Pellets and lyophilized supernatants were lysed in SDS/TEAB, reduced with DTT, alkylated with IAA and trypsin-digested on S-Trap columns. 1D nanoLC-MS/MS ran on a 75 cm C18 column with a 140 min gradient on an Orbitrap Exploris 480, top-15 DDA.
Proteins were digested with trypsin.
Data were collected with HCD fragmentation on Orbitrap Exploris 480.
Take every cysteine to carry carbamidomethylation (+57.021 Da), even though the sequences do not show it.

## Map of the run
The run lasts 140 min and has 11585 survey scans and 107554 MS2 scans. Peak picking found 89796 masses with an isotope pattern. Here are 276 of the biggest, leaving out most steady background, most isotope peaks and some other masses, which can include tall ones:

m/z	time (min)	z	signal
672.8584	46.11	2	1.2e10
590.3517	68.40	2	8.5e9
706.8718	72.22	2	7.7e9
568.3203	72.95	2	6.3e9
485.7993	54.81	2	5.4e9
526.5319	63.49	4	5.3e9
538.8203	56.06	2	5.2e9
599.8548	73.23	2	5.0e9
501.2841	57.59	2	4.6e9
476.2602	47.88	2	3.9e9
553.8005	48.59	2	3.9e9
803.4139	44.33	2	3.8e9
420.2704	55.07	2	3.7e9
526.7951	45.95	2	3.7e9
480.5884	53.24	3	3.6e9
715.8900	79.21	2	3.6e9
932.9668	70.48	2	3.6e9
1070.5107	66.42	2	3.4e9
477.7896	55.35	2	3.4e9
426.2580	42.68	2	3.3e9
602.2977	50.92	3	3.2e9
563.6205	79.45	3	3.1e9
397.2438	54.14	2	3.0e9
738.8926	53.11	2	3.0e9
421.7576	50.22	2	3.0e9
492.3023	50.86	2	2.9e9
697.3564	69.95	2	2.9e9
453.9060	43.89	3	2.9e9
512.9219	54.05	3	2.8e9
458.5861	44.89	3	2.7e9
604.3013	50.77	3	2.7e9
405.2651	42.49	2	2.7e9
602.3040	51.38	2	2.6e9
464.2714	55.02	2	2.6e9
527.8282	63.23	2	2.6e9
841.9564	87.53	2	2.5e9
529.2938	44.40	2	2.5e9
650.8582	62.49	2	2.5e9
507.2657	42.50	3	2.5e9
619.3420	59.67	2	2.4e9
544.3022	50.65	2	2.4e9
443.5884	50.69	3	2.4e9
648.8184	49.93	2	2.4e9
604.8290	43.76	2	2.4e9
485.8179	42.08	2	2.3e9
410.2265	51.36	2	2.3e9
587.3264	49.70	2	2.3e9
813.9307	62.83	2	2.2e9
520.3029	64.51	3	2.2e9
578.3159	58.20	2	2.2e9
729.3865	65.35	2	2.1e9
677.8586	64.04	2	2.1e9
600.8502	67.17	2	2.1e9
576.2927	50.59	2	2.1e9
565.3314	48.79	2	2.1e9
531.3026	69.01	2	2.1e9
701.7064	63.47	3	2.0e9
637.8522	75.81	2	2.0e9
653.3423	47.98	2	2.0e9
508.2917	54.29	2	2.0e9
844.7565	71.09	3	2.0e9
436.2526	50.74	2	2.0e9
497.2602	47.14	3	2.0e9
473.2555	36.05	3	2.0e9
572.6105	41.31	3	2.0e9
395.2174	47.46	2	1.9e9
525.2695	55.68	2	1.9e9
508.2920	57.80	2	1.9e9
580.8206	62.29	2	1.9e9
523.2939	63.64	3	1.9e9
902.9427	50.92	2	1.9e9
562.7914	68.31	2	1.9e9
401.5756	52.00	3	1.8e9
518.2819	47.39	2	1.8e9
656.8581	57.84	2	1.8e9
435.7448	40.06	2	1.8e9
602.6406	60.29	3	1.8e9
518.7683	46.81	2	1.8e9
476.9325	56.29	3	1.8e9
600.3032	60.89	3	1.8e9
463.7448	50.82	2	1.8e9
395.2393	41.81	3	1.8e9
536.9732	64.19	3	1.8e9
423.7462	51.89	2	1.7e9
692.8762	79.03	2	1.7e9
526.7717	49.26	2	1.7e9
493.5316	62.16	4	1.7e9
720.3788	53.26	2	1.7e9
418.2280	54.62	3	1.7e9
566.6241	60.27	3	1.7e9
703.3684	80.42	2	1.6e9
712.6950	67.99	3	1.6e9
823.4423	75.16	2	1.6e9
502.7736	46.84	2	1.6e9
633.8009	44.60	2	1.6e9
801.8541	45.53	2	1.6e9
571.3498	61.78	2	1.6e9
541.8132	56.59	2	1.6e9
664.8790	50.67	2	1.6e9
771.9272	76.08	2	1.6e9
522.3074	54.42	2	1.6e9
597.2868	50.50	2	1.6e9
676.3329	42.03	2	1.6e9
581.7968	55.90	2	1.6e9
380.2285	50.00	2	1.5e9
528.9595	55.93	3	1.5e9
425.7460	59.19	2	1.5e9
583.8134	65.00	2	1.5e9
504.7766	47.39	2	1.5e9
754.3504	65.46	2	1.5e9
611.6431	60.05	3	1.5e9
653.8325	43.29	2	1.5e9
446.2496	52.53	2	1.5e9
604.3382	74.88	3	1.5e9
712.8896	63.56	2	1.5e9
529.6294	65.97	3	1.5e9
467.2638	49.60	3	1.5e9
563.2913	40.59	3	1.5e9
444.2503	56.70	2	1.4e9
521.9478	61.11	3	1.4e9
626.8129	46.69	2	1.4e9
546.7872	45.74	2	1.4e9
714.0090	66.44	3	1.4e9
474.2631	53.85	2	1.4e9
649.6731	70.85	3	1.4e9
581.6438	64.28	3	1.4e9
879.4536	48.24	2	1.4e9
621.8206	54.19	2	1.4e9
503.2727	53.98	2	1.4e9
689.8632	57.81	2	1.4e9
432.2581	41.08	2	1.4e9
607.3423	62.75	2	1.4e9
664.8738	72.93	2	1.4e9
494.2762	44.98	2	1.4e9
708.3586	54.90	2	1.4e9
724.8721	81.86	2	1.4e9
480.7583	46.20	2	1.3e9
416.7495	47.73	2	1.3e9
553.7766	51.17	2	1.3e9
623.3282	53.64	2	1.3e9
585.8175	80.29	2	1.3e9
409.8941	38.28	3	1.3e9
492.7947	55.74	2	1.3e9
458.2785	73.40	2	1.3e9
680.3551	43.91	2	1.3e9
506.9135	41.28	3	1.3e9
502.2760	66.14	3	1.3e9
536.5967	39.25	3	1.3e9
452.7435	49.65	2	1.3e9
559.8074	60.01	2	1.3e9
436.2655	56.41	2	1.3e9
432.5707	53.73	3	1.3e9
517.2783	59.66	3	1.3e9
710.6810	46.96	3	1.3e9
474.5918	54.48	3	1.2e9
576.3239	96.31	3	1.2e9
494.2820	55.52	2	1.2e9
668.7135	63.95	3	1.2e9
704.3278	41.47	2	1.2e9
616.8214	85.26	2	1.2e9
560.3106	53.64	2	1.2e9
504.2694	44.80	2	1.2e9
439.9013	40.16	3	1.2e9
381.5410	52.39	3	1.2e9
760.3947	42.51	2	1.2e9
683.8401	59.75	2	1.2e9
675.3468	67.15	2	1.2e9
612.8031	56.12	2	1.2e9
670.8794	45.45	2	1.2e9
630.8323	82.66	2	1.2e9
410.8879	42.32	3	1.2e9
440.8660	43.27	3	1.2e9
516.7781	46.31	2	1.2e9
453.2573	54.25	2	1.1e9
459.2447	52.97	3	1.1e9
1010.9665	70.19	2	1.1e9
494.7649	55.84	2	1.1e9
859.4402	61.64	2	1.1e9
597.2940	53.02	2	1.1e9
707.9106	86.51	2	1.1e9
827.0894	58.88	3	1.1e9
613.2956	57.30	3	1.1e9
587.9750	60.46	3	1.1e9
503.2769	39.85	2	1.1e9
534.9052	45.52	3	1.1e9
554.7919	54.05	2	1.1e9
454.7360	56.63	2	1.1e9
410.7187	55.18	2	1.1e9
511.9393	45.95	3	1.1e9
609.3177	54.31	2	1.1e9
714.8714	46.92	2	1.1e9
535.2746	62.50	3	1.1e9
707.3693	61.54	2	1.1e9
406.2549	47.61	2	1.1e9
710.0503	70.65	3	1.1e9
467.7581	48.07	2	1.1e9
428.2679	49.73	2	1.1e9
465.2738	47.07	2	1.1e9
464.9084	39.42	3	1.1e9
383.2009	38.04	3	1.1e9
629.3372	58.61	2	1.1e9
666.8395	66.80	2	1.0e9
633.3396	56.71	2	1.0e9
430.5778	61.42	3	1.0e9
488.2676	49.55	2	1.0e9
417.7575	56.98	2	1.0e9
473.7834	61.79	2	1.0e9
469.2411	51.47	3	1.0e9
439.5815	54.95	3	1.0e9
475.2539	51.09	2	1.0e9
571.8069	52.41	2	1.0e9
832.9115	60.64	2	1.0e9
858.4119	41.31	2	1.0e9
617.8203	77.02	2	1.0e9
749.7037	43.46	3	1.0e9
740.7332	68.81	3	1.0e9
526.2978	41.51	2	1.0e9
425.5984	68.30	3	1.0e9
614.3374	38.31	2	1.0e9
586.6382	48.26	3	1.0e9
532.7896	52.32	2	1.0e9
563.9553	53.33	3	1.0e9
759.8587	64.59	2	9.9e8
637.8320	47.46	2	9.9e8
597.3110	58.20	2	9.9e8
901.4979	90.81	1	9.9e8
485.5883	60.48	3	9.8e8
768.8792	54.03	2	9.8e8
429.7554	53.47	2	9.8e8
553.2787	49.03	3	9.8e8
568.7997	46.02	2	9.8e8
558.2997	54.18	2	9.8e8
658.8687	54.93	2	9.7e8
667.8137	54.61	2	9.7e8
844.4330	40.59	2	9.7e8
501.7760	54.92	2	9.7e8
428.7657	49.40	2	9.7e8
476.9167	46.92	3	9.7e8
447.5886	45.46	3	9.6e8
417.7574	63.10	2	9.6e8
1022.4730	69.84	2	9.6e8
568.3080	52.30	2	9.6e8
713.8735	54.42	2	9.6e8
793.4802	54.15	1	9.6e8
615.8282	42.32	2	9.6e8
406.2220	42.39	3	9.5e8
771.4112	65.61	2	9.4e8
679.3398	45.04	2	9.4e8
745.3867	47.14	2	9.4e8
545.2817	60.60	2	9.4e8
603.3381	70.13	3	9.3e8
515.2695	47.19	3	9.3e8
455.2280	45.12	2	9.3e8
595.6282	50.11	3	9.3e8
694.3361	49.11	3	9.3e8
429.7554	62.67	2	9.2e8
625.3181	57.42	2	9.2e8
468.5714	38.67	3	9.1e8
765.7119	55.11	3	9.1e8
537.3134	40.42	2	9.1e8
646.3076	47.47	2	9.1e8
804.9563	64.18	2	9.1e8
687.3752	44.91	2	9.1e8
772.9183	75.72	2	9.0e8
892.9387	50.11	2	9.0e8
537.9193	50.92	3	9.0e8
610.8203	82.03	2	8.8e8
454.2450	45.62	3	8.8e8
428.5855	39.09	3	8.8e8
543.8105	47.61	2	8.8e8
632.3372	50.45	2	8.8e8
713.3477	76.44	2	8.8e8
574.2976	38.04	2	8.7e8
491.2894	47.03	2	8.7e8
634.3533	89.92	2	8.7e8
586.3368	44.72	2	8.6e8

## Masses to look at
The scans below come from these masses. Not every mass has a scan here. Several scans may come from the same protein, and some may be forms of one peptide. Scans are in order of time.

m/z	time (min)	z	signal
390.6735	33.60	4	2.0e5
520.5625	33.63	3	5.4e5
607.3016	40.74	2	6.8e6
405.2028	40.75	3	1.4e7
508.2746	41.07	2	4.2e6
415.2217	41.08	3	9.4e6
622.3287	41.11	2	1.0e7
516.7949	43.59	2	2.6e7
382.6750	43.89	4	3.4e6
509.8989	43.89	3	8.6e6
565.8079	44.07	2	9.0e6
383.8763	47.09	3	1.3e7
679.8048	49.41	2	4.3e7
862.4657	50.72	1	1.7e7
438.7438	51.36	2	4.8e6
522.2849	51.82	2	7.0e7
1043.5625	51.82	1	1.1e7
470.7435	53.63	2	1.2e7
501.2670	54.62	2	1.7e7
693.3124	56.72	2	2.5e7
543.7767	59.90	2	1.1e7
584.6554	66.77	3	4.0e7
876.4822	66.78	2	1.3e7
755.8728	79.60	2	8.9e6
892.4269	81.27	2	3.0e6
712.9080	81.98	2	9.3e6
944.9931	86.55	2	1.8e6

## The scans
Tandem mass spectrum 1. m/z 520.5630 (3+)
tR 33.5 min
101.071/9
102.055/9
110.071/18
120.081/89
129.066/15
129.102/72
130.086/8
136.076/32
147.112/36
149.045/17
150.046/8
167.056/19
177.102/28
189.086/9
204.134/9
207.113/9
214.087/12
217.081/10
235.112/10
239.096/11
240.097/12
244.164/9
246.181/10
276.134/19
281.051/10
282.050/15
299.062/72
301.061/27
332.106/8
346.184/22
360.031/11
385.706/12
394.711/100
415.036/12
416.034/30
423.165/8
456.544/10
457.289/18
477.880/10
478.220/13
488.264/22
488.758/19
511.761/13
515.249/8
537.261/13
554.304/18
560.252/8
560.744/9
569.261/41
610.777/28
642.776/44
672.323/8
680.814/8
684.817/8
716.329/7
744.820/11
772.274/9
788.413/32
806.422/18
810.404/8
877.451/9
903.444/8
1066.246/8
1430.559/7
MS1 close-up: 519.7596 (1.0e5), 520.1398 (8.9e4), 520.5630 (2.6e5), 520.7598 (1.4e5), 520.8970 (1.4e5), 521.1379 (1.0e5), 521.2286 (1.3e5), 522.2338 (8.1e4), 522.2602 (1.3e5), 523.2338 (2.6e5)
Peptide: AGFM[+15.9949]SM[+15.9949]DPHNGHVK [confident, 99%]
Protein: Penicillin-binding protein 1A (mrcA_1, A0A6N2U5K5, Bacteroides intestinalis)
Fragment matches:
101.071	a2+
110.071	imm. H
120.081	imm. F
129.066	b2+
129.102	y1-H2O+
130.086	y1-NH3+
147.112	y1+
246.181	y2+
276.134	b3+
346.184	y6++
394.711	y7++
423.165	b4+
537.261	y10-CH4SO++
554.304	y5+
560.252	y10-H2O++
560.744	y10-NH3++
569.261	y10++
610.777	y11-CH4SO++
642.776	y11++
744.820	y13++
788.413	y7+
903.444	y8+

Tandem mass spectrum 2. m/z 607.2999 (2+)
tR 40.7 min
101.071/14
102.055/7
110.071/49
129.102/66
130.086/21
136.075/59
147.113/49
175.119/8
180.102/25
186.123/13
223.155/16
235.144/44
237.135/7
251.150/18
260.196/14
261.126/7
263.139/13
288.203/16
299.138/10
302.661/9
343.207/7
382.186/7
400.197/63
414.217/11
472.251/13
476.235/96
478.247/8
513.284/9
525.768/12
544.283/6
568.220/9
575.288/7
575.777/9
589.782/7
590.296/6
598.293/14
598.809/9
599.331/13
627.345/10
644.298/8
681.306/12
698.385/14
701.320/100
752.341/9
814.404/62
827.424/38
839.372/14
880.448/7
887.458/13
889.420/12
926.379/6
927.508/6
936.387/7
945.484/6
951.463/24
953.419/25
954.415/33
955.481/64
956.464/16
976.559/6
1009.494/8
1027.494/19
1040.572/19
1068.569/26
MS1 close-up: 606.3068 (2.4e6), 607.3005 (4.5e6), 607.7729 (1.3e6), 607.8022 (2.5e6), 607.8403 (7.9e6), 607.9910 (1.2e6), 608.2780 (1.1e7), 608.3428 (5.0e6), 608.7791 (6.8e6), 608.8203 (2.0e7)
Peptide: YVHIGGDEAPR [confident, 99%]
Protein: beta-N-acetylhexosaminidase (DWZ32_01570, A0AB37MFR0, Bacteroides intestinalis)
Fragment matches:
102.055	imm. E
110.071	imm. H
136.075	imm. Y
175.119	y1+
223.155	int(HI-CO)
235.144	a2+
237.135	int(VH)
251.150	int(HI)
263.139	b2+
343.207	y3+
382.186	b3-H2O+
400.197	b3+
472.251	y4+
476.235	y9++
513.284	b4+
525.768	y10++
598.293	p-H2O++
644.298	y6+
701.320	y7+
814.404	y8+
951.463	y9+
Likely interfering peptide: LREEVAEQIK, charge 2, m/z 607.84; its peaks: y1+ 147.113, y2+ 260.196, b5+ 627.345, b6+ 698.385, b7+ 827.424, y8+ 945.484, b8+ 955.481, b9+ 1068.569

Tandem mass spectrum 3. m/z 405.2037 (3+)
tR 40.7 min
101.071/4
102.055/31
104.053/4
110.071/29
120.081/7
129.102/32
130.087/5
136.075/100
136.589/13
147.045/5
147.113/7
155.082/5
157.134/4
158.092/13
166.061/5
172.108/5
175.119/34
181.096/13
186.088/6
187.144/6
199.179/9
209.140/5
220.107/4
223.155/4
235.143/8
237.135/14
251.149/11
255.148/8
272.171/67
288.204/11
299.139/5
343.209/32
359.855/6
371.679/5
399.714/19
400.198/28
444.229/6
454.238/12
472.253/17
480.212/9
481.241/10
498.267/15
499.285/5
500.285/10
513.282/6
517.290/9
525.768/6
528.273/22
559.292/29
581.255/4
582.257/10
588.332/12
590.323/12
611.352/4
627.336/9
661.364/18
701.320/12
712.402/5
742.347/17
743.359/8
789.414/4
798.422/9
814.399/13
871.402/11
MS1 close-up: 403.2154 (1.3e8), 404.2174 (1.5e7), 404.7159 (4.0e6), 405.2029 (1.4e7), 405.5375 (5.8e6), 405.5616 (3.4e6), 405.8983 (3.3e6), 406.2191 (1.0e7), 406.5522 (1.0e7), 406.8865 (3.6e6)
The same neutral mass as scan 2, in a different charge state and at about the same time. Recurring here: that scan's b3+, b4+, y1+, y3+, y4+, y7+, y8+ and y10++.
Peptide: YVHIGGDEAPR [confident, 99%]
Protein: beta-N-acetylhexosaminidase (DWZ32_01570, A0AB37MFR0, Bacteroides intestinalis)
Fragment matches:
102.055	imm. E
110.071	imm. H
136.075	imm. Y
136.589	y2++
158.092	y1-NH3+
172.108	y3++
175.119	y1+
209.140	int(VH-CO)
223.155	int(HI-CO)
235.143	a2+
237.135	int(VH)
251.149	int(HI)
255.148	y2-NH3+
272.171	y2+
343.209	y3+
371.679	b7++
400.198	b3+
454.238	y4-H2O+
472.253	y4+
513.282	b4+
525.768	y10++
701.320	y7+
742.347	b7+
814.399	y8+
871.402	b8+

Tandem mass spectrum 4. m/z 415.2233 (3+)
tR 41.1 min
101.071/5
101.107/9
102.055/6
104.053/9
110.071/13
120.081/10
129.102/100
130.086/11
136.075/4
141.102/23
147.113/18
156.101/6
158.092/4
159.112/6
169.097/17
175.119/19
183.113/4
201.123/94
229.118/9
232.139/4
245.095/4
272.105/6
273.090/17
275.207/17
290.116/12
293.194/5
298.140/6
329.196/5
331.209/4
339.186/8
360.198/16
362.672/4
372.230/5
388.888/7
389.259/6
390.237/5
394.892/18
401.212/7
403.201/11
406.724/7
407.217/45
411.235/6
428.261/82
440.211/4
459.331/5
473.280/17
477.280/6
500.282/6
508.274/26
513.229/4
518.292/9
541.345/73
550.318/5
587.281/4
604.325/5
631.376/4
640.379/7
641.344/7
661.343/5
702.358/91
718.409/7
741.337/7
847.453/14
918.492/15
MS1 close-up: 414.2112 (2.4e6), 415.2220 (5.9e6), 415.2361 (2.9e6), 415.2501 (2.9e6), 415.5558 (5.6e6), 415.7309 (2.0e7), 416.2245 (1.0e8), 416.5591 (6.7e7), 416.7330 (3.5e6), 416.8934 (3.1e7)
Peptide: DIPAETNIDKK [confident, 99%]
Protein: beta-N-acetylhexosaminidase (DWZ32_01570, A0AB37MFR0, Bacteroides intestinalis)
Fragment matches:
101.107	imm. K
102.055	imm. E
129.102	y1-H2O+
130.086	y1-NH3+
147.113	y1+
201.123	a2+
229.118	b2+
275.207	y2+
298.140	int(PAE)
339.186	y9+++
390.237	y3+
508.274	y9++
513.229	int(PAETN)
718.409	y6+
741.337	b7+
847.453	y7+
918.492	y8+
Likely interfering peptide: KLVNQGMIQGR, charge 3, m/z 415.24; its peaks: y1+ 175.119, y2+ 232.139, y3+ 360.198, y4+ 473.280, y5+ 604.325, b6+ 640.379, y6+ 661.343

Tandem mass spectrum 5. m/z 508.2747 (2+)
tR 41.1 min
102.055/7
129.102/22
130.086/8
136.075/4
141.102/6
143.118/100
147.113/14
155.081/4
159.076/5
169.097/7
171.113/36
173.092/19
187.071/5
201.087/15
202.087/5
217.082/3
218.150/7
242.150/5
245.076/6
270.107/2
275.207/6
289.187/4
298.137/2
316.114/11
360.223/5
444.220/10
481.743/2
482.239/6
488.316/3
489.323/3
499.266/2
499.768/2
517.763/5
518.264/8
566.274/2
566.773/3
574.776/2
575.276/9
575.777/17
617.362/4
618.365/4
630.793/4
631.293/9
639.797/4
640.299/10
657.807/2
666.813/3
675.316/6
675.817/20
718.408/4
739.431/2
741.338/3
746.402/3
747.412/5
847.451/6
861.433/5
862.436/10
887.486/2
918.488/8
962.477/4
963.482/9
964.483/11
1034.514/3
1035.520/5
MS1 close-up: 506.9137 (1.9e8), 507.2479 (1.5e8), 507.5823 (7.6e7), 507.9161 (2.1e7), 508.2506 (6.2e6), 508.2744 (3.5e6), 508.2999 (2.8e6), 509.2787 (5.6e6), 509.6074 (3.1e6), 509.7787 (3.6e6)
Against scan 4, the neutral mass is about 228.11 Da lighter. The two peak together, so the shorter may have broken off the longer in the ion source. Recurring here: that scan's y1+, y2+, y6+, y7+ and y8+.
Peptide: PAETNIDKK [probable, 90%]
Protein: beta-N-acetylhexosaminidase (DWZ32_01570, A0AB37MFR0, Bacteroides intestinalis)
Fragment matches:
102.055	imm. E
129.102	y1-H2O+
130.086	y1-NH3+
141.102	a2+
147.113	y1+
169.097	b2+
275.207	y2+
298.137	b3+
499.266	p-H2O++
499.768	p-H2O++ isotope
617.362	y5+
718.408	y6+
741.338	b7+
847.451	y7+
918.488	y8+

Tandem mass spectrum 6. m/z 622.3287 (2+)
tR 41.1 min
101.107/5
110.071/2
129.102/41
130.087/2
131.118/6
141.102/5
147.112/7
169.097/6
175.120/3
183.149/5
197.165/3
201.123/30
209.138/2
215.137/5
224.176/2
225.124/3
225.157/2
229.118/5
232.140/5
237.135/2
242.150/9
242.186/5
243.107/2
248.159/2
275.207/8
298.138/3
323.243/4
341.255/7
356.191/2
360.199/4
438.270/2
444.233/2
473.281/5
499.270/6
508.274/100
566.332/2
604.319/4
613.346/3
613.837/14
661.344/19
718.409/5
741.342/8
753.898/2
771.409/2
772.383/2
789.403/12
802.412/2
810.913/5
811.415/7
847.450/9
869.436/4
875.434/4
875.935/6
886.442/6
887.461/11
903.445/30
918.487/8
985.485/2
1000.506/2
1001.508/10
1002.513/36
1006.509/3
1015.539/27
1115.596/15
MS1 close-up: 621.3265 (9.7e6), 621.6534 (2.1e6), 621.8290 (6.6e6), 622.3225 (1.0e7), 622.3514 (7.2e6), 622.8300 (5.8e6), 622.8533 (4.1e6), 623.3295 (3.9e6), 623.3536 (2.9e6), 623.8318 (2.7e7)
Same neutral mass as scan 4, in a different charge state and at about the same time. Recurring here: scan 4's b2+, b7+, y1+, y2+, y6+, y7+, y8+ and y9++.
Peptide: DIPAETNIDKK [confident, 99%]
Protein: beta-N-acetylhexosaminidase (DWZ32_01570, A0AB37MFR0, Bacteroides intestinalis)
Fragment matches:
101.107	imm. K
129.102	y1-H2O+
130.087	y1-NH3+
147.112	y1+
201.123	a2+
229.118	b2+
275.207	y2+
298.138	int(PAE)
499.270	y9-H2O++
508.274	y9++
718.409	y6+
741.342	b7+
847.450	y7+
918.487	y8+
1015.539	y9+

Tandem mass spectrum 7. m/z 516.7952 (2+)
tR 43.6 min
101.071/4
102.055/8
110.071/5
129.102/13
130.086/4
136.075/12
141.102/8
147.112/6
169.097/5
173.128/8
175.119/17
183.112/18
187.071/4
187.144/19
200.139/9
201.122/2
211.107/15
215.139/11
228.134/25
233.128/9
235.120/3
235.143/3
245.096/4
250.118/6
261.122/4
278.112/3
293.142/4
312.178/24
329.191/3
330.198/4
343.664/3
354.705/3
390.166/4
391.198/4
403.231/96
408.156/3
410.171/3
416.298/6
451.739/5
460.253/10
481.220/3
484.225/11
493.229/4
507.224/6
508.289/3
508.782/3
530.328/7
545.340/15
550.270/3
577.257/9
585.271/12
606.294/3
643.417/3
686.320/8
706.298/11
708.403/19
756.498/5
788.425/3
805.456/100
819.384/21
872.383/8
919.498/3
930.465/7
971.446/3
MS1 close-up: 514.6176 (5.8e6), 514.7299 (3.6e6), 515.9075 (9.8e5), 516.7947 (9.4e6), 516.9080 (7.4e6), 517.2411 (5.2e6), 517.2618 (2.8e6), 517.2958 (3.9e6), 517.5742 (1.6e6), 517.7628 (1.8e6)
Peptide: LNPYELKR [confident, 99%]
Protein: Penicillin-binding protein 1A (mrcA_1, A0A6N2U5K5, Bacteroides intestinalis)
Fragment matches:
102.055	imm. E
136.075	imm. Y
175.119	y1+
200.139	a2+
211.107	b2-NH3+
228.134	b2+
233.128	int(PY-CO)
261.122	int(PY)
354.705	y5++
390.166	int(PYE)
403.231	y6++
416.298	y3+
451.739	y7-NH3++
460.253	y7++
545.340	y4+
708.403	y5+
788.425	y6-NH3+
805.456	y6+
919.498	y7+
Likely interfering peptide: APM[+15.9949]YVVGETTGDHR, charge 3, m/z 516.91; its peaks: b2+ 169.097, y2+ 312.178, y4+ 484.225, y5+ 585.271, y6+ 686.320, y8+ 872.383, y9+ 971.446

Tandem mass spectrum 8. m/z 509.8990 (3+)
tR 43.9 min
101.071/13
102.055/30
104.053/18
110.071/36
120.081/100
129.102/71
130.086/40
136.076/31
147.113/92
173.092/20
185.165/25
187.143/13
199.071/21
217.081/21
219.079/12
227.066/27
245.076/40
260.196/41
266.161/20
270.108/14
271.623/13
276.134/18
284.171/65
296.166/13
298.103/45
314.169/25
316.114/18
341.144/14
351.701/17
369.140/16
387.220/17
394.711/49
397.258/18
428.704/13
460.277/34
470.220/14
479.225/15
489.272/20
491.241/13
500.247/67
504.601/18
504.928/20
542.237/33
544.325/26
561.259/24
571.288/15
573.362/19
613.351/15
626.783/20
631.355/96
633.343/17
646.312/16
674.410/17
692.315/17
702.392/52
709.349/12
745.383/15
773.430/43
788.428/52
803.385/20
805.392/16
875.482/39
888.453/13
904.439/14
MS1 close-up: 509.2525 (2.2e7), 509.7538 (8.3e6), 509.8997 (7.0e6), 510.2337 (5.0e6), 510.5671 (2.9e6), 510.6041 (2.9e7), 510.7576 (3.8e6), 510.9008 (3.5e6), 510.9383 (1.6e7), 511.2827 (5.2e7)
Relative to scan 1, the neutral mass is about 31.99 Da lighter. Recurring here: scan 1's b3+, y1+ and y7++. Moved by the same mass, divided by the ion's charge: that scan's y11++ to 626.783.
Peptide: AGFMSMDPHNGHVK [probable, 85%]
Protein: Penicillin-binding protein 1A (mrcA_1, A0A6N2U5K5, Bacteroides intestinalis)
Fragment matches:
101.071	a2+
104.053	imm. M
110.071	imm. H
120.081	imm. F
129.102	y1-H2O+
130.086	y1-NH3+
147.113	y1+
276.134	b3+
394.711	y7++
561.259	y10++
626.783	y11++
Likely interfering peptide: EDAASFIHK, charge 2, m/z 509.25; its peaks: b2+ 245.076, y2+ 284.171, b3+ 316.114, y3+ 397.258, y4+ 544.325, y5+ 631.355, y6+ 702.392, y7+ 773.430, y8+ 888.453

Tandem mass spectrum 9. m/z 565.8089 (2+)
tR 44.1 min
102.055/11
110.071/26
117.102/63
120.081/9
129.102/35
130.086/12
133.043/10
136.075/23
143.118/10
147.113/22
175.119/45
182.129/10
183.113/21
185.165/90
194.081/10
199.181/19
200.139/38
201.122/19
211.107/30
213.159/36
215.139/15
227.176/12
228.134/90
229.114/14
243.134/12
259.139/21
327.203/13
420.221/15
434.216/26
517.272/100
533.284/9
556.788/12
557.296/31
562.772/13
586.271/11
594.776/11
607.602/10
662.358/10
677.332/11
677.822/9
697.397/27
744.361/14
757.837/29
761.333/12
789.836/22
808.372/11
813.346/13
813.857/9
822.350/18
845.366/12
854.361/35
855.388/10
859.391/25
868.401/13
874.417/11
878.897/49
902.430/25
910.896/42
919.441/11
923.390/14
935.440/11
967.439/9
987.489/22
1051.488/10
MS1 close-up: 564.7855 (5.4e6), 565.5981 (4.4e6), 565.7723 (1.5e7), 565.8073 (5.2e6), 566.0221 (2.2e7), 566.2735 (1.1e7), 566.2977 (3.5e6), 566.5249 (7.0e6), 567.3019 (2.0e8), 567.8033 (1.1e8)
Peptide: RNVVLDQMR [likely, 80%]
Protein: Penicillin-binding protein 1A (mrcA_1, A0A6N2U5K5, Bacteroides intestinalis), if the peptide is right
Fragment matches:
175.119	y1+
434.216	y3+
557.296	p-NH3++
697.397	b6+
744.361	y6-NH3+
Likely interfering peptide: VQVILECTEHKDSGM[+15.9949]PGTSR, charge 4, m/z 565.77; its peaks: b2+ 228.134, b3+ 327.203, y4+ 420.221, y5+ 517.272, y9+ 923.390, y10+ 1051.488

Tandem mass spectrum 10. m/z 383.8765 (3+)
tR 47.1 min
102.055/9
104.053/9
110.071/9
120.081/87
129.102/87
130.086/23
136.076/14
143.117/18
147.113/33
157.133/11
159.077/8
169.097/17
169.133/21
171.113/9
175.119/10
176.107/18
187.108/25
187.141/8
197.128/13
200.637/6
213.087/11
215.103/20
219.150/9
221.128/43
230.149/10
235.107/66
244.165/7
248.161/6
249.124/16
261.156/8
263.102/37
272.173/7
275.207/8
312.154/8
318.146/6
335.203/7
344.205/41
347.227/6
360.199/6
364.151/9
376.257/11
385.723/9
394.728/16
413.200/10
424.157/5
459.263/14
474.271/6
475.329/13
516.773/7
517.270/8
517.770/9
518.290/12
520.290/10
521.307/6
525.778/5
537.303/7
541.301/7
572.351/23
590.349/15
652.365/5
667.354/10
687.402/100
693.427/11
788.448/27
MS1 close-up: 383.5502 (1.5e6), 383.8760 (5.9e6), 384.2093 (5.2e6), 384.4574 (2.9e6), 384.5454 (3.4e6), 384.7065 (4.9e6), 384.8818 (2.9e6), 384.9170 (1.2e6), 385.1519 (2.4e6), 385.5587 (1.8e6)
Peptide: VDFTPDVTKK [confident, 99%]
Protein: beta-N-acetylhexosaminidase (DWZ32_01570, A0AB37MFR0, Bacteroides intestinalis)
Fragment matches:
120.081	imm. F
129.102	y1-H2O+
130.086	y1-NH3+
147.113	y1+
187.108	a2+
213.087	int(PD)
215.103	b2+
221.128	int(FT-CO)
230.149	int(TK)
235.107	int(DF-CO)
249.124	int(FT)
263.102	int(DF)
275.207	y2+
312.154	int(PDV)
335.203	y6-H2O++
344.205	y6++
364.151	int(DFT)
376.257	y3+
385.723	y7-H2O++
394.728	y7++
413.200	int(TPDV)
516.773	y9-H2O++
517.270	y9-H2O++ isotope
517.770	y9-H2O++ 2nd isotope
525.778	y9++
541.301	int(PDVTK)
590.349	y5+
687.402	y6+
788.448	y7+

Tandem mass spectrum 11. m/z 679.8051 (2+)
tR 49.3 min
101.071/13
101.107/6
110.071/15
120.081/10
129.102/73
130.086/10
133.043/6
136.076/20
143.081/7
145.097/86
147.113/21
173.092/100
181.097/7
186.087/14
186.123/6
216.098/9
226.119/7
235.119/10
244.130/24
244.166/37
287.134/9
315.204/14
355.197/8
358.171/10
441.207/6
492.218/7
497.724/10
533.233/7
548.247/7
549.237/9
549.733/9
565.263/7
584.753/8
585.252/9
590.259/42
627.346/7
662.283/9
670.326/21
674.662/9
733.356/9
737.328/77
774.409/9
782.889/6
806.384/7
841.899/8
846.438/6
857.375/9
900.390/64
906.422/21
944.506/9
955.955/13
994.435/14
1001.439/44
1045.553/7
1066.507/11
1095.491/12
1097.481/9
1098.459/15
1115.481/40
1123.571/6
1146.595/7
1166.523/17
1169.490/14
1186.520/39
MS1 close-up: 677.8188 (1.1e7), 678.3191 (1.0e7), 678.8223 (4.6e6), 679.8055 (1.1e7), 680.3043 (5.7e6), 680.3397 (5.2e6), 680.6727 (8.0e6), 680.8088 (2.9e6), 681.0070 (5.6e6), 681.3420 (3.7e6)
Peptide: TAANTYFGCEPK [confident, 99%]
Protein: Penicillin-binding protein 1A (mrcA_1, A0A6N2U5K5, Bacteroides intestinalis)
Fragment matches:
101.107	imm. K
120.081	imm. F
129.102	y1-H2O+
130.086	y1-NH3+
133.043	imm. C(cam)
136.076	imm. Y
143.081	int(AA)
145.097	a2+
147.113	y1+
173.092	b2+
186.087	int(AN)
216.098	int(NT)
226.119	b3-H2O+
244.130	b3+
244.166	y2+
287.134	int(ANT)
355.197	y3-H2O+
358.171	b4+
441.207	b5-H2O+
492.218	y8-H2O++
533.233	y4+
549.237	y9-H2O++
549.733	y9-NH3++
584.753	y10-H2O++
585.252	y10-NH3++
590.259	y5+
737.328	y6+
900.390	y7+
1001.439	y8+
1097.481	y9-H2O+
1098.459	y9-NH3+
1115.481	y9+
1169.490	y10-NH3+
1186.520	y10+

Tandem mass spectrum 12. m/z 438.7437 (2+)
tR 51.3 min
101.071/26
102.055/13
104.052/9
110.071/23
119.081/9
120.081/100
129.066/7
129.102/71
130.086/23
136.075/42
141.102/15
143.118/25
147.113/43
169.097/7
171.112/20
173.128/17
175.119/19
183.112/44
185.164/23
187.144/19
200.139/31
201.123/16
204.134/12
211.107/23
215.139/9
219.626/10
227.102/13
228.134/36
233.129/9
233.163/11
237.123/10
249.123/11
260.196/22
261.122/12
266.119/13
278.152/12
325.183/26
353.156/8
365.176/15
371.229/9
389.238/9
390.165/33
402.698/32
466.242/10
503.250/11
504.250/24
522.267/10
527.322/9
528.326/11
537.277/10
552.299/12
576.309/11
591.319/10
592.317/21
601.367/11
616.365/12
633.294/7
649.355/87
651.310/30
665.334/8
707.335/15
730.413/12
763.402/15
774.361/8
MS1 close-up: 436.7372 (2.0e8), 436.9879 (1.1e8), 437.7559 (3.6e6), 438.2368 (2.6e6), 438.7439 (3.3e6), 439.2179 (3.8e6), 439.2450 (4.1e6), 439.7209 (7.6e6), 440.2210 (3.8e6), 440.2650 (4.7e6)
Compared with scan 7, the neutral mass is about 156.10 Da lighter. The peaks in common include scan 7's b2+. Shifted by that mass: that scan's y3+ to 260.196 (y2+ here), y4+ to 389.238 (y3+ here), y5+ to 552.299 (y4+ here), y6+ to 649.355 (y5+ here), y7+ to 763.402 (y6+ here).
Peptide: LNPYELK [confident, 99%]
Protein: Penicillin-binding protein 1A (mrcA_1, A0A6N2U5K5, Bacteroides intestinalis)
Fragment matches:
102.055	imm. E
129.102	y1-H2O+
130.086	y1-NH3+
136.075	imm. Y
147.113	y1+
200.139	a2+
211.107	b2-NH3+
228.134	b2+
260.196	y2+
325.183	b3+
371.229	y3-H2O+
389.238	y3+
390.165	int(PYE)
503.250	int(PYEL)
552.299	y4+
649.355	y5+
763.402	y6+

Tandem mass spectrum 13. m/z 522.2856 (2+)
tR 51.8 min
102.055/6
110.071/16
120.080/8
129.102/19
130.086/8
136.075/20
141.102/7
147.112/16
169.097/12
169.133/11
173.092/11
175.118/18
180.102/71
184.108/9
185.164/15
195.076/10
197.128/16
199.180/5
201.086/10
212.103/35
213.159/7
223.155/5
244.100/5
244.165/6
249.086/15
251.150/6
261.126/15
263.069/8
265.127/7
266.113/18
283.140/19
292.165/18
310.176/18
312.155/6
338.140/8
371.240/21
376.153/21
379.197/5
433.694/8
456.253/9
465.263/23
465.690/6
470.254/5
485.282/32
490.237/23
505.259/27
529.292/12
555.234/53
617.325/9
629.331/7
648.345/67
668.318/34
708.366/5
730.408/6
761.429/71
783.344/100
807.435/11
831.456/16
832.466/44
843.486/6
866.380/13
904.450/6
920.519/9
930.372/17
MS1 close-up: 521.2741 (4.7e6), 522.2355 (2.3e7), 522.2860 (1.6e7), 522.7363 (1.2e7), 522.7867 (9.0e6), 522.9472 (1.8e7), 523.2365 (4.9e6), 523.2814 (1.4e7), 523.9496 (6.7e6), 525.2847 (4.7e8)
Peptide: NPALYNPVR [confident, 99%]
Protein: Penicillin-binding protein 1A (mrcA_1, A0A6N2U5K5, Bacteroides intestinalis)
Fragment matches:
136.075	imm. Y
175.118	y1+
184.108	a2+
195.076	b2-NH3+
212.103	b2+
265.127	b3-H2O+
266.113	b3-NH3+
283.140	b3+
371.240	y3+
379.197	b4-NH3+
465.263	y8++
485.282	y4+
648.345	y5+
761.429	y6+
832.466	y7+
Likely interfering peptide: LM[+15.9949]DIGCYR, charge 2, m/z 522.24; its peaks: b2+ 261.126, b3+ 376.153, y4+ 555.234, y5+ 668.318, y6+ 783.344

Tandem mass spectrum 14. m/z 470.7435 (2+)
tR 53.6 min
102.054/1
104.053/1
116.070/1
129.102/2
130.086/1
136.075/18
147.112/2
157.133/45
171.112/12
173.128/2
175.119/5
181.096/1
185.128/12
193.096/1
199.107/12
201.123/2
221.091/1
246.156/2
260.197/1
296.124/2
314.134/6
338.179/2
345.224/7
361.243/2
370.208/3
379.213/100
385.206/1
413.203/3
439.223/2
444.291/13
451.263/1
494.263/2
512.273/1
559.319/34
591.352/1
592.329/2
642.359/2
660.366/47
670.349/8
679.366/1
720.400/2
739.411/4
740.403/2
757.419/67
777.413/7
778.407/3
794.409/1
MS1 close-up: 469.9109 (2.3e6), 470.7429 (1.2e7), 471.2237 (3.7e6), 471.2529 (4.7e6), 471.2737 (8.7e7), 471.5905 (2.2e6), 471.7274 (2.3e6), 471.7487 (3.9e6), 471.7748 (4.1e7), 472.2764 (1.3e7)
Peptide: YGEMVTLK [probable, 90%]
Protein: Penicillin-binding protein 1A (mrcA_1, A0A6N2U5K5, Bacteroides intestinalis)
Fragment matches:
102.054	imm. E
104.053	imm. M
129.102	y1-H2O+
130.086	y1-NH3+
136.075	imm. Y
147.112	y1+
193.096	a2+
221.091	b2+
260.197	y2+
361.243	y3+
591.352	y5+
720.400	y6+
777.413	y7+
Likely interfering peptide: ALPTDVVAR, charge 2, m/z 471.27; its peaks: y1+ 175.119, b2+ 185.128, y2+ 246.156, y3+ 345.224, y4+ 444.291, y5+ 559.319, y6+ 660.366, y7+ 757.419

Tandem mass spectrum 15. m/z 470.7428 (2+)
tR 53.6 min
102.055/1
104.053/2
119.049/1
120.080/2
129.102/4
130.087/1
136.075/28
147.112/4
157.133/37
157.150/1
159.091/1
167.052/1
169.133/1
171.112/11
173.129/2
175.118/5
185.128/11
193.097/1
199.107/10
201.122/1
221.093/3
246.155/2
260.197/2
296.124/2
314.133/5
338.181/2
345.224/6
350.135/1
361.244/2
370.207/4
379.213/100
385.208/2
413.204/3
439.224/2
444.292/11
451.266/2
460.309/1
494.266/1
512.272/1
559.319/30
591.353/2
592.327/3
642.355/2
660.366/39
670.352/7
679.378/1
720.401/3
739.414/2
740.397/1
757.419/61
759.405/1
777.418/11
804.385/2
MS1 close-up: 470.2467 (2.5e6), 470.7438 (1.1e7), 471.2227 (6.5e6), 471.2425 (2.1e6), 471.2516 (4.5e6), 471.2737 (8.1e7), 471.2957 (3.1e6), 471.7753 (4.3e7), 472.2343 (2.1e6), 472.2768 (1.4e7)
The same precursor as scan 14 and at about the same time. Recurring here: scan 14's b2+, y1+, y2+, y3+, y5+, y6+ and y7+.
Peptide: YGEMVTLK [probable, 90%]
Protein: Penicillin-binding protein 1A (mrcA_1, A0A6N2U5K5, Bacteroides intestinalis)
Fragment matches:
102.055	imm. E
104.053	imm. M
129.102	y1-H2O+
130.087	y1-NH3+
136.075	imm. Y
147.112	y1+
193.097	a2+
221.093	b2+
260.197	y2+
350.135	b3+
361.244	y3+
460.309	y4+
591.353	y5+
720.401	y6+
759.405	y7-H2O+
777.418	y7+
Likely interfering peptide: ALPTDVVAR, charge 2, m/z 471.27; its peaks: y1+ 175.118, b2+ 185.128, y2+ 246.155, y3+ 345.224, y4+ 444.292, y5+ 559.319, y6+ 660.366, y7+ 757.419

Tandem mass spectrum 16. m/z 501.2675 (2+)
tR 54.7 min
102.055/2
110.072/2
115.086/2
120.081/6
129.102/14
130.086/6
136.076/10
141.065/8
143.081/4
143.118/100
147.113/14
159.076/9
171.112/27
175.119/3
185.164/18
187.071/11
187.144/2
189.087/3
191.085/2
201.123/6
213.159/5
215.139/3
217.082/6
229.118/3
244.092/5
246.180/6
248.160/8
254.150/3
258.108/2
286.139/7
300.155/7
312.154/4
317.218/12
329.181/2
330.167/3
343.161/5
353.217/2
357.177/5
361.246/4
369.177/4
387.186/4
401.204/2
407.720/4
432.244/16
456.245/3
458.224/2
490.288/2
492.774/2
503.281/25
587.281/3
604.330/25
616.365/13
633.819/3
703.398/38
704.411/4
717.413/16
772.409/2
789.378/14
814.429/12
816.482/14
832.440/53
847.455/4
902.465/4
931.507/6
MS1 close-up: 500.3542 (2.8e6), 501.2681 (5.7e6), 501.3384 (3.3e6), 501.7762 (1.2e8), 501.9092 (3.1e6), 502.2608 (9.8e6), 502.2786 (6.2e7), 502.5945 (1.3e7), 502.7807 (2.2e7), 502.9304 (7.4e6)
Peptide: VLGTYSFSK [probable, 90%]
Protein: Penicillin-binding protein 1A (mrcA_1, A0A6N2U5K5, Bacteroides intestinalis)
Fragment matches:
120.081	imm. F
129.102	y1-H2O+
130.086	y1-NH3+
136.076	imm. Y
147.113	y1+
185.164	a2+
213.159	b2+
353.217	b4-H2O+
789.378	y7+
902.465	y8+
Likely interfering peptide: ADIVNEITK, charge 2, m/z 501.78; its peaks: b2+ 187.071, y2+ 248.160, b3+ 300.155, y3+ 361.246, y4+ 490.288, y5+ 604.330, y6+ 703.398, y7+ 816.482, y8+ 931.507

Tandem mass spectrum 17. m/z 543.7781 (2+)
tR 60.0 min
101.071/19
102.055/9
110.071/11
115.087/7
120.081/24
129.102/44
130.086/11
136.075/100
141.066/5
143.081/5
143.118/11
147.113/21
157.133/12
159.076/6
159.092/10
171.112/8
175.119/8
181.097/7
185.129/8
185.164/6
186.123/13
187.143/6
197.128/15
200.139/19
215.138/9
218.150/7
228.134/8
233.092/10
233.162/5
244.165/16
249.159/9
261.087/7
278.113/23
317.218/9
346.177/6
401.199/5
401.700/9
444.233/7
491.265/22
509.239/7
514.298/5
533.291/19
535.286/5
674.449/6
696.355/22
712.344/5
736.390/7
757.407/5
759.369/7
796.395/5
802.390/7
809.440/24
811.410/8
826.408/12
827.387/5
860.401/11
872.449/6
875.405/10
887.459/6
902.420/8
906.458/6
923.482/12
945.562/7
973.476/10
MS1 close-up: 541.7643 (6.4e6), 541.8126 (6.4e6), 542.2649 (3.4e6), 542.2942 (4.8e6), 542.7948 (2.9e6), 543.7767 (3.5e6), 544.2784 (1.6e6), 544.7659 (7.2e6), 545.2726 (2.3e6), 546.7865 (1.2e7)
Peptide: YNLYTDGLK [probable, 95%]
Protein: Penicillin-binding protein 1A (mrcA_1, A0A6N2U5K5, Bacteroides intestinalis)
Fragment matches:
129.102	y1-H2O+
130.086	y1-NH3+
136.075	imm. Y
147.113	y1+
261.087	b2-NH3+
278.113	b2+
317.218	y3+
533.291	y5+
696.355	y6+
809.440	y7+
906.458	y8-NH3+
923.482	y8+

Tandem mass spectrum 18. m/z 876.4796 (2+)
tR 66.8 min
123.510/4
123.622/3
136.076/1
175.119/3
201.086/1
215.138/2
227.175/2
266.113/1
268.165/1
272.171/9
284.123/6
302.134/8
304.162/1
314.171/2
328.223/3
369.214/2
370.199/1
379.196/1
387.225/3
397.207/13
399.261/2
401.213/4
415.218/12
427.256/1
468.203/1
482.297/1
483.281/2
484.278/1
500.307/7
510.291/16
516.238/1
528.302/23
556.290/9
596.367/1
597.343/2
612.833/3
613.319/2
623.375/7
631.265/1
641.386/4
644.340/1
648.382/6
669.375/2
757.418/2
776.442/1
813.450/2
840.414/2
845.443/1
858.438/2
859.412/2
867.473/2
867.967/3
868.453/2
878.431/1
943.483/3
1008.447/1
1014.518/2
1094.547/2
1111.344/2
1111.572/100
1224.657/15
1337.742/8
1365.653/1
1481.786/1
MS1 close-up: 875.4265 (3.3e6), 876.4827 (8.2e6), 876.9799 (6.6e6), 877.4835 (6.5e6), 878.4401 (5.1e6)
Peptide: EATILIPAGEIKDEPR [confident, 99%]
Protein: beta-N-acetylhexosaminidase (DWZ32_01570, A0AB37MFR0, Bacteroides intestinalis)
Fragment matches:
175.119	y1+
201.086	b2+
215.138	int(TI)
227.175	int(IL)
272.171	y2+
284.123	b3-H2O+
302.134	b3+
328.223	int(TIL)
387.225	a4+
397.207	b4-H2O+
399.261	int(ATIL)
401.213	y3+
415.218	b4+
500.307	a5+
510.291	b5-H2O+
516.238	y4+
528.302	b5+
556.290	y10++
612.833	y11++
623.375	b6-H2O+
641.386	b6+
644.340	y5+
669.375	y12++
757.418	y6+
776.442	y14++
867.473	p-H2O++
867.967	p-NH3++
868.453	y7-H2O+
943.483	y8+
1014.518	y9+
1094.547	y10-NH3+
1111.572	y10+
1224.657	y11+
1337.742	y12+

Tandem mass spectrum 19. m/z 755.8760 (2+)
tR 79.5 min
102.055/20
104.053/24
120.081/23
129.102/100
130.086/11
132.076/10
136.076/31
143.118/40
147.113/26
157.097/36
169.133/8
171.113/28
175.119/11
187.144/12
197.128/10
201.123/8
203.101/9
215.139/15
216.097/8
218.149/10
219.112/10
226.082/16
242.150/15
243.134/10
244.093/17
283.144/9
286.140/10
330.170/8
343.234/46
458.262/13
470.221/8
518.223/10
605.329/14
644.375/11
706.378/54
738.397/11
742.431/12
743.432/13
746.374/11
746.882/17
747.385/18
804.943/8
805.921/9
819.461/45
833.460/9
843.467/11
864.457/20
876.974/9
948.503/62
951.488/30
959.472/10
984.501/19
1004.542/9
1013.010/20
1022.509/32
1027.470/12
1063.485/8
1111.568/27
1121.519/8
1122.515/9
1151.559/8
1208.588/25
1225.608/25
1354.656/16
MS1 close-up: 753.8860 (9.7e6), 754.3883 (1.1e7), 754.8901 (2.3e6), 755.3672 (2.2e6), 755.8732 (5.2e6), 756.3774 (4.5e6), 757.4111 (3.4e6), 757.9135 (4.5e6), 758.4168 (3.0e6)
Peptide: GVENYEITFDPVK [confident, 99%]
Protein: beta-N-acetylhexosaminidase (DWZ32_01570, A0AB37MFR0, Bacteroides intestinalis)
Fragment matches:
102.055	imm. E
120.081	imm. F
129.102	a2+
130.086	y1-NH3+
136.076	imm. Y
147.113	y1+
157.097	b2+
169.133	int(PV-CO)
187.144	int(IT-CO)
197.128	int(PV)
215.139	int(IT)
216.097	int(EN-CO)
226.082	int(EN-H2O)
243.134	int(EI)
244.093	int(EN)
286.140	b3+
343.234	y3+
458.262	y4+
605.329	y5+
706.378	y6+
819.461	y7+
948.503	y8+
1111.568	y9+
1208.588	y10-NH3+
1225.608	y10+
1354.656	y11+

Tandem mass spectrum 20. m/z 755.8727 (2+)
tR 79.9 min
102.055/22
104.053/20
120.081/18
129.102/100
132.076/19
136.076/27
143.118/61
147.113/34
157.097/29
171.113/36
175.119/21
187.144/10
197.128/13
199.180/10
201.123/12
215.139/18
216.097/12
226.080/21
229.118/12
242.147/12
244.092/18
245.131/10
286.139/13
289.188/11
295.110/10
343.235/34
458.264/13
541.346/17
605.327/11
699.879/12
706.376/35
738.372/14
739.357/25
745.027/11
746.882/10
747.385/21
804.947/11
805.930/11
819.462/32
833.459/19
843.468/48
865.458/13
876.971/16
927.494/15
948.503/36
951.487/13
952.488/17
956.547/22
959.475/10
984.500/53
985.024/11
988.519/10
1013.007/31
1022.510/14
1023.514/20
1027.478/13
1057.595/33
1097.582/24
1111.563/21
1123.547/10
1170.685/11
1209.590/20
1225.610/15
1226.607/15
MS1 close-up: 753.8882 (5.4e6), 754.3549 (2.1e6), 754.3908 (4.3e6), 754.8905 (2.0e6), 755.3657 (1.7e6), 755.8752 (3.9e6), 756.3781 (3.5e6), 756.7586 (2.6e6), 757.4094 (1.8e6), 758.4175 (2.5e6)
The same precursor as scan 19 and at about the same time. Recurring here: scan 19's y3+, y4+, y5+, y6+, y7+, y8+, y9+ and y10+.
Peptide: GVENYEITFDPVK [confident, 99%]
Protein: beta-N-acetylhexosaminidase (DWZ32_01570, A0AB37MFR0, Bacteroides intestinalis)
Fragment matches:
102.055	imm. E
120.081	imm. F
129.102	a2+
136.076	imm. Y
147.113	y1+
157.097	b2+
286.139	b3+
343.235	y3+
458.264	y4+
605.327	y5+
706.376	y6+
819.462	y7+
948.503	y8+
1111.563	y9+
1225.610	y10+
1226.607	y10+ isotope
Likely interfering peptide: VAEKAVEEGAIITLSNTPVAVR, charge 3, m/z 756.42; its peaks: b2+ 171.113, y1+ 175.119, y5+ 541.346, y8+ 843.468, y9+ 956.547, b10+ 984.500, y10+ 1057.595, b11+ 1097.582, y11+ 1170.685

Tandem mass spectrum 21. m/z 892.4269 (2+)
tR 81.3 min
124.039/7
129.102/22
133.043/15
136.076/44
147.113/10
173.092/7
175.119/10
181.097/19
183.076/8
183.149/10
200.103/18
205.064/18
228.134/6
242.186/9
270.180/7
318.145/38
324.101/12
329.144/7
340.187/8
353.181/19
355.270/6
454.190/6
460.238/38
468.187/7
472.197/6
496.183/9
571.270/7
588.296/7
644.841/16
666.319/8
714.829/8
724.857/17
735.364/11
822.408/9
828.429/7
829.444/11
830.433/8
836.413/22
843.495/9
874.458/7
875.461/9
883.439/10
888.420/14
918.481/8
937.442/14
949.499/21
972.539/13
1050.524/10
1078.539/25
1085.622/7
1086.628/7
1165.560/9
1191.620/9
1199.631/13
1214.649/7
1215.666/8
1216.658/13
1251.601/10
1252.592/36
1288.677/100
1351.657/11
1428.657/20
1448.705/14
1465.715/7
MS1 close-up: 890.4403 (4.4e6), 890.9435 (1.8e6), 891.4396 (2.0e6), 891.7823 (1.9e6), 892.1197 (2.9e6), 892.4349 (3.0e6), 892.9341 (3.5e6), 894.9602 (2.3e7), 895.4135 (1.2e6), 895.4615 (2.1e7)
Peptide: ATYCPIELTFQPSEK [confident, 99%]
Protein: beta-N-acetylhexosaminidase (DWZ32_01570, A0AB37MFR0, Bacteroides intestinalis)
Fragment matches:
129.102	y1-H2O+
133.043	imm. C(cam)
136.076	imm. Y
147.113	y1+
173.092	b2+
318.145	b3-H2O+
324.101	int(YC)
340.187	int(PIE)
460.238	y4+
468.187	a4+
496.183	b4+
571.270	y5-NH3+
588.296	y5+
644.841	y11++
724.857	y12++
735.364	y6+
836.413	y7+
949.499	y8+
1078.539	y9+
1191.620	y10+
1288.677	y11+
1448.705	y12+
Likely interfering peptide: AQEALDKAGQGGSSSAEIEALQAALEK, charge 3, m/z 891.44; its peaks: b2+ 200.103, b3+ 329.144, y8+ 843.495, y9+ 972.539, y10+ 1085.622

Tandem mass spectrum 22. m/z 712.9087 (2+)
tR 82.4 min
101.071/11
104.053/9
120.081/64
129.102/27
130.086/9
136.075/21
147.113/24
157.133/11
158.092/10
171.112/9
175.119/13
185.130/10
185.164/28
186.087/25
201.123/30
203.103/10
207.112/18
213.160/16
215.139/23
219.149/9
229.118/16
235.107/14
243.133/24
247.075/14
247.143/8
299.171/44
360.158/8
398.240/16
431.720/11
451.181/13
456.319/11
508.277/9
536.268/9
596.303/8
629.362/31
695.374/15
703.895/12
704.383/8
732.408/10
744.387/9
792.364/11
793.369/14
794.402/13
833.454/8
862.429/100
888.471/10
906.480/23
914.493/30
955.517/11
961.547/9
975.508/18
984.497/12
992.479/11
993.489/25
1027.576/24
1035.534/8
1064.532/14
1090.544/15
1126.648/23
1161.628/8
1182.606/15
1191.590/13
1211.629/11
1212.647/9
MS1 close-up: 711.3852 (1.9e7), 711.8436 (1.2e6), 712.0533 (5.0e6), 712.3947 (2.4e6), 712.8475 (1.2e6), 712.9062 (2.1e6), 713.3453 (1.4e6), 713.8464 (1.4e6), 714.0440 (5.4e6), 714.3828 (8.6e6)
Peptide: NAIVLGLDPSIANK [confident, 99%]
Protein: beta-N-acetylhexosaminidase (DWZ32_01570, A0AB37MFR0, Bacteroides intestinalis)
Fragment matches:
129.102	y1-H2O+
130.086	y1-NH3+
147.113	y1+
158.092	a2+
186.087	b2+
299.171	b3+
398.240	b4+
629.362	y6+
744.387	y7+
914.493	y9+
1027.576	y10+
1126.648	y11+
Likely interfering peptide: FSTDLPEFAAAEK, charge 2, m/z 713.35; its peaks: b2+ 235.107, b4+ 451.181, y8+ 862.429, y9+ 975.508, y10+ 1090.544, y11+ 1191.590

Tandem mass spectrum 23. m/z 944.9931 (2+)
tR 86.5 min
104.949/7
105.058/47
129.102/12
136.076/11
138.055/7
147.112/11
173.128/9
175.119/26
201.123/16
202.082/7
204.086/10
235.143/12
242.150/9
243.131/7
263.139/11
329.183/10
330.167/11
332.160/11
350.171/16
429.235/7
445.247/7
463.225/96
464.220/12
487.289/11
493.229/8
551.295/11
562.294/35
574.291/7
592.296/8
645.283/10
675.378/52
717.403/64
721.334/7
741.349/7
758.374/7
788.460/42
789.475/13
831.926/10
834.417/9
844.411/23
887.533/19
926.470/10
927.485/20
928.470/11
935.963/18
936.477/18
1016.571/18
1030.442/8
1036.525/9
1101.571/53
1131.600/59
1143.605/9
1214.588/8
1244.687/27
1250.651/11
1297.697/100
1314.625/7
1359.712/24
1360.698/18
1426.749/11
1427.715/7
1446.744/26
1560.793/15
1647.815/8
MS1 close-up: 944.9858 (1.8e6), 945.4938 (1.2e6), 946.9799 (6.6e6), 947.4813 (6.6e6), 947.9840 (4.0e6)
Peptide: VYSLEPVPAVLTEEQSK [confident, 99%]
Protein: beta-N-acetylhexosaminidase (DWZ32_01570, A0AB37MFR0, Bacteroides intestinalis)
Fragment matches:
129.102	y1-H2O+
136.076	imm. Y
147.112	y1+
235.143	a2+
263.139	b2+
330.167	int(SLE)
332.160	b3-H2O+
350.171	b3+
445.247	b4-H2O+
493.229	int(YSLE)
551.295	y10++
574.291	b5-H2O+
592.296	b5+
721.334	y6+
834.417	y7+
936.477	p-NH3++
1101.571	y10+
1297.697	y12+
1426.749	y13+

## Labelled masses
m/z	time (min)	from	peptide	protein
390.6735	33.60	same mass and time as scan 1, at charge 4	AGFM[+15.9949]SM[+15.9949]DPHNGHVK	Penicillin-binding protein 1A (A0A6N2U5K5)
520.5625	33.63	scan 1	AGFM[+15.9949]SM[+15.9949]DPHNGHVK	Penicillin-binding protein 1A (A0A6N2U5K5)
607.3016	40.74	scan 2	YVHIGGDEAPR	beta-N-acetylhexosaminidase (A0AB37MFR0)
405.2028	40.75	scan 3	YVHIGGDEAPR	beta-N-acetylhexosaminidase (A0AB37MFR0)
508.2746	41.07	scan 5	PAETNIDKK	beta-N-acetylhexosaminidase (A0AB37MFR0)
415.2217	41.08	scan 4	DIPAETNIDKK	beta-N-acetylhexosaminidase (A0AB37MFR0)
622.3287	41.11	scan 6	DIPAETNIDKK	beta-N-acetylhexosaminidase (A0AB37MFR0)
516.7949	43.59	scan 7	LNPYELKR	Penicillin-binding protein 1A (A0A6N2U5K5)
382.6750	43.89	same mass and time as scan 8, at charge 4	AGFMSMDPHNGHVK	Penicillin-binding protein 1A (A0A6N2U5K5)
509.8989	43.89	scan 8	AGFMSMDPHNGHVK	Penicillin-binding protein 1A (A0A6N2U5K5)
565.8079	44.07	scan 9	RNVVLDQMR (uncertain)	Penicillin-binding protein 1A (A0A6N2U5K5), if the peptide is right
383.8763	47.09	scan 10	VDFTPDVTKK	beta-N-acetylhexosaminidase (A0AB37MFR0)
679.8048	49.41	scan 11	TAANTYFGCEPK	Penicillin-binding protein 1A (A0A6N2U5K5)
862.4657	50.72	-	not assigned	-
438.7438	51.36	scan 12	LNPYELK	Penicillin-binding protein 1A (A0A6N2U5K5)
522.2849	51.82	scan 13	NPALYNPVR	Penicillin-binding protein 1A (A0A6N2U5K5)
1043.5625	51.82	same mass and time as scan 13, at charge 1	NPALYNPVR	Penicillin-binding protein 1A (A0A6N2U5K5)
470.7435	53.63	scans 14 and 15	YGEMVTLK	Penicillin-binding protein 1A (A0A6N2U5K5)
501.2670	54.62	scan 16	VLGTYSFSK	Penicillin-binding protein 1A (A0A6N2U5K5)
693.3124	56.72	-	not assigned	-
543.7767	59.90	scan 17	YNLYTDGLK	Penicillin-binding protein 1A (A0A6N2U5K5)
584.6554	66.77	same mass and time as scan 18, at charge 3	EATILIPAGEIKDEPR	beta-N-acetylhexosaminidase (A0AB37MFR0)
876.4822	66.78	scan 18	EATILIPAGEIKDEPR	beta-N-acetylhexosaminidase (A0AB37MFR0)
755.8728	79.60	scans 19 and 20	GVENYEITFDPVK	beta-N-acetylhexosaminidase (A0AB37MFR0)
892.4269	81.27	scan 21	ATYCPIELTFQPSEK	beta-N-acetylhexosaminidase (A0AB37MFR0)
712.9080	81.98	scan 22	NAIVLGLDPSIANK	beta-N-acetylhexosaminidase (A0AB37MFR0)
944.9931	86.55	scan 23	VYSLEPVPAVLTEEQSK	beta-N-acetylhexosaminidase (A0AB37MFR0)

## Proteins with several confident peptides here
- Scans 1, 7, 8, 11, 12, 13, 14, 15, 16 and 17: 8 peptides of Penicillin-binding protein 1A (mrcA_1, A0A6N2U5K5, Bacteroides intestinalis). These scans cover residues 59-67, 187-198, 214-222, 327-335, 449-462, 533-540 and 558-565 of its 773 residues. Scan 9 may belong here too.
- Scans 2, 3, 4, 5, 6, 10, 18, 19, 20, 21, 22 and 23: 9 peptides of beta-N-acetylhexosaminidase (DWZ32_01570, A0AB37MFR0, Bacteroides intestinalis). These scans cover residues 94-107, 146-161, 329-339, 458-474, 548-557, 622-636 and 719-742 of its 777 residues.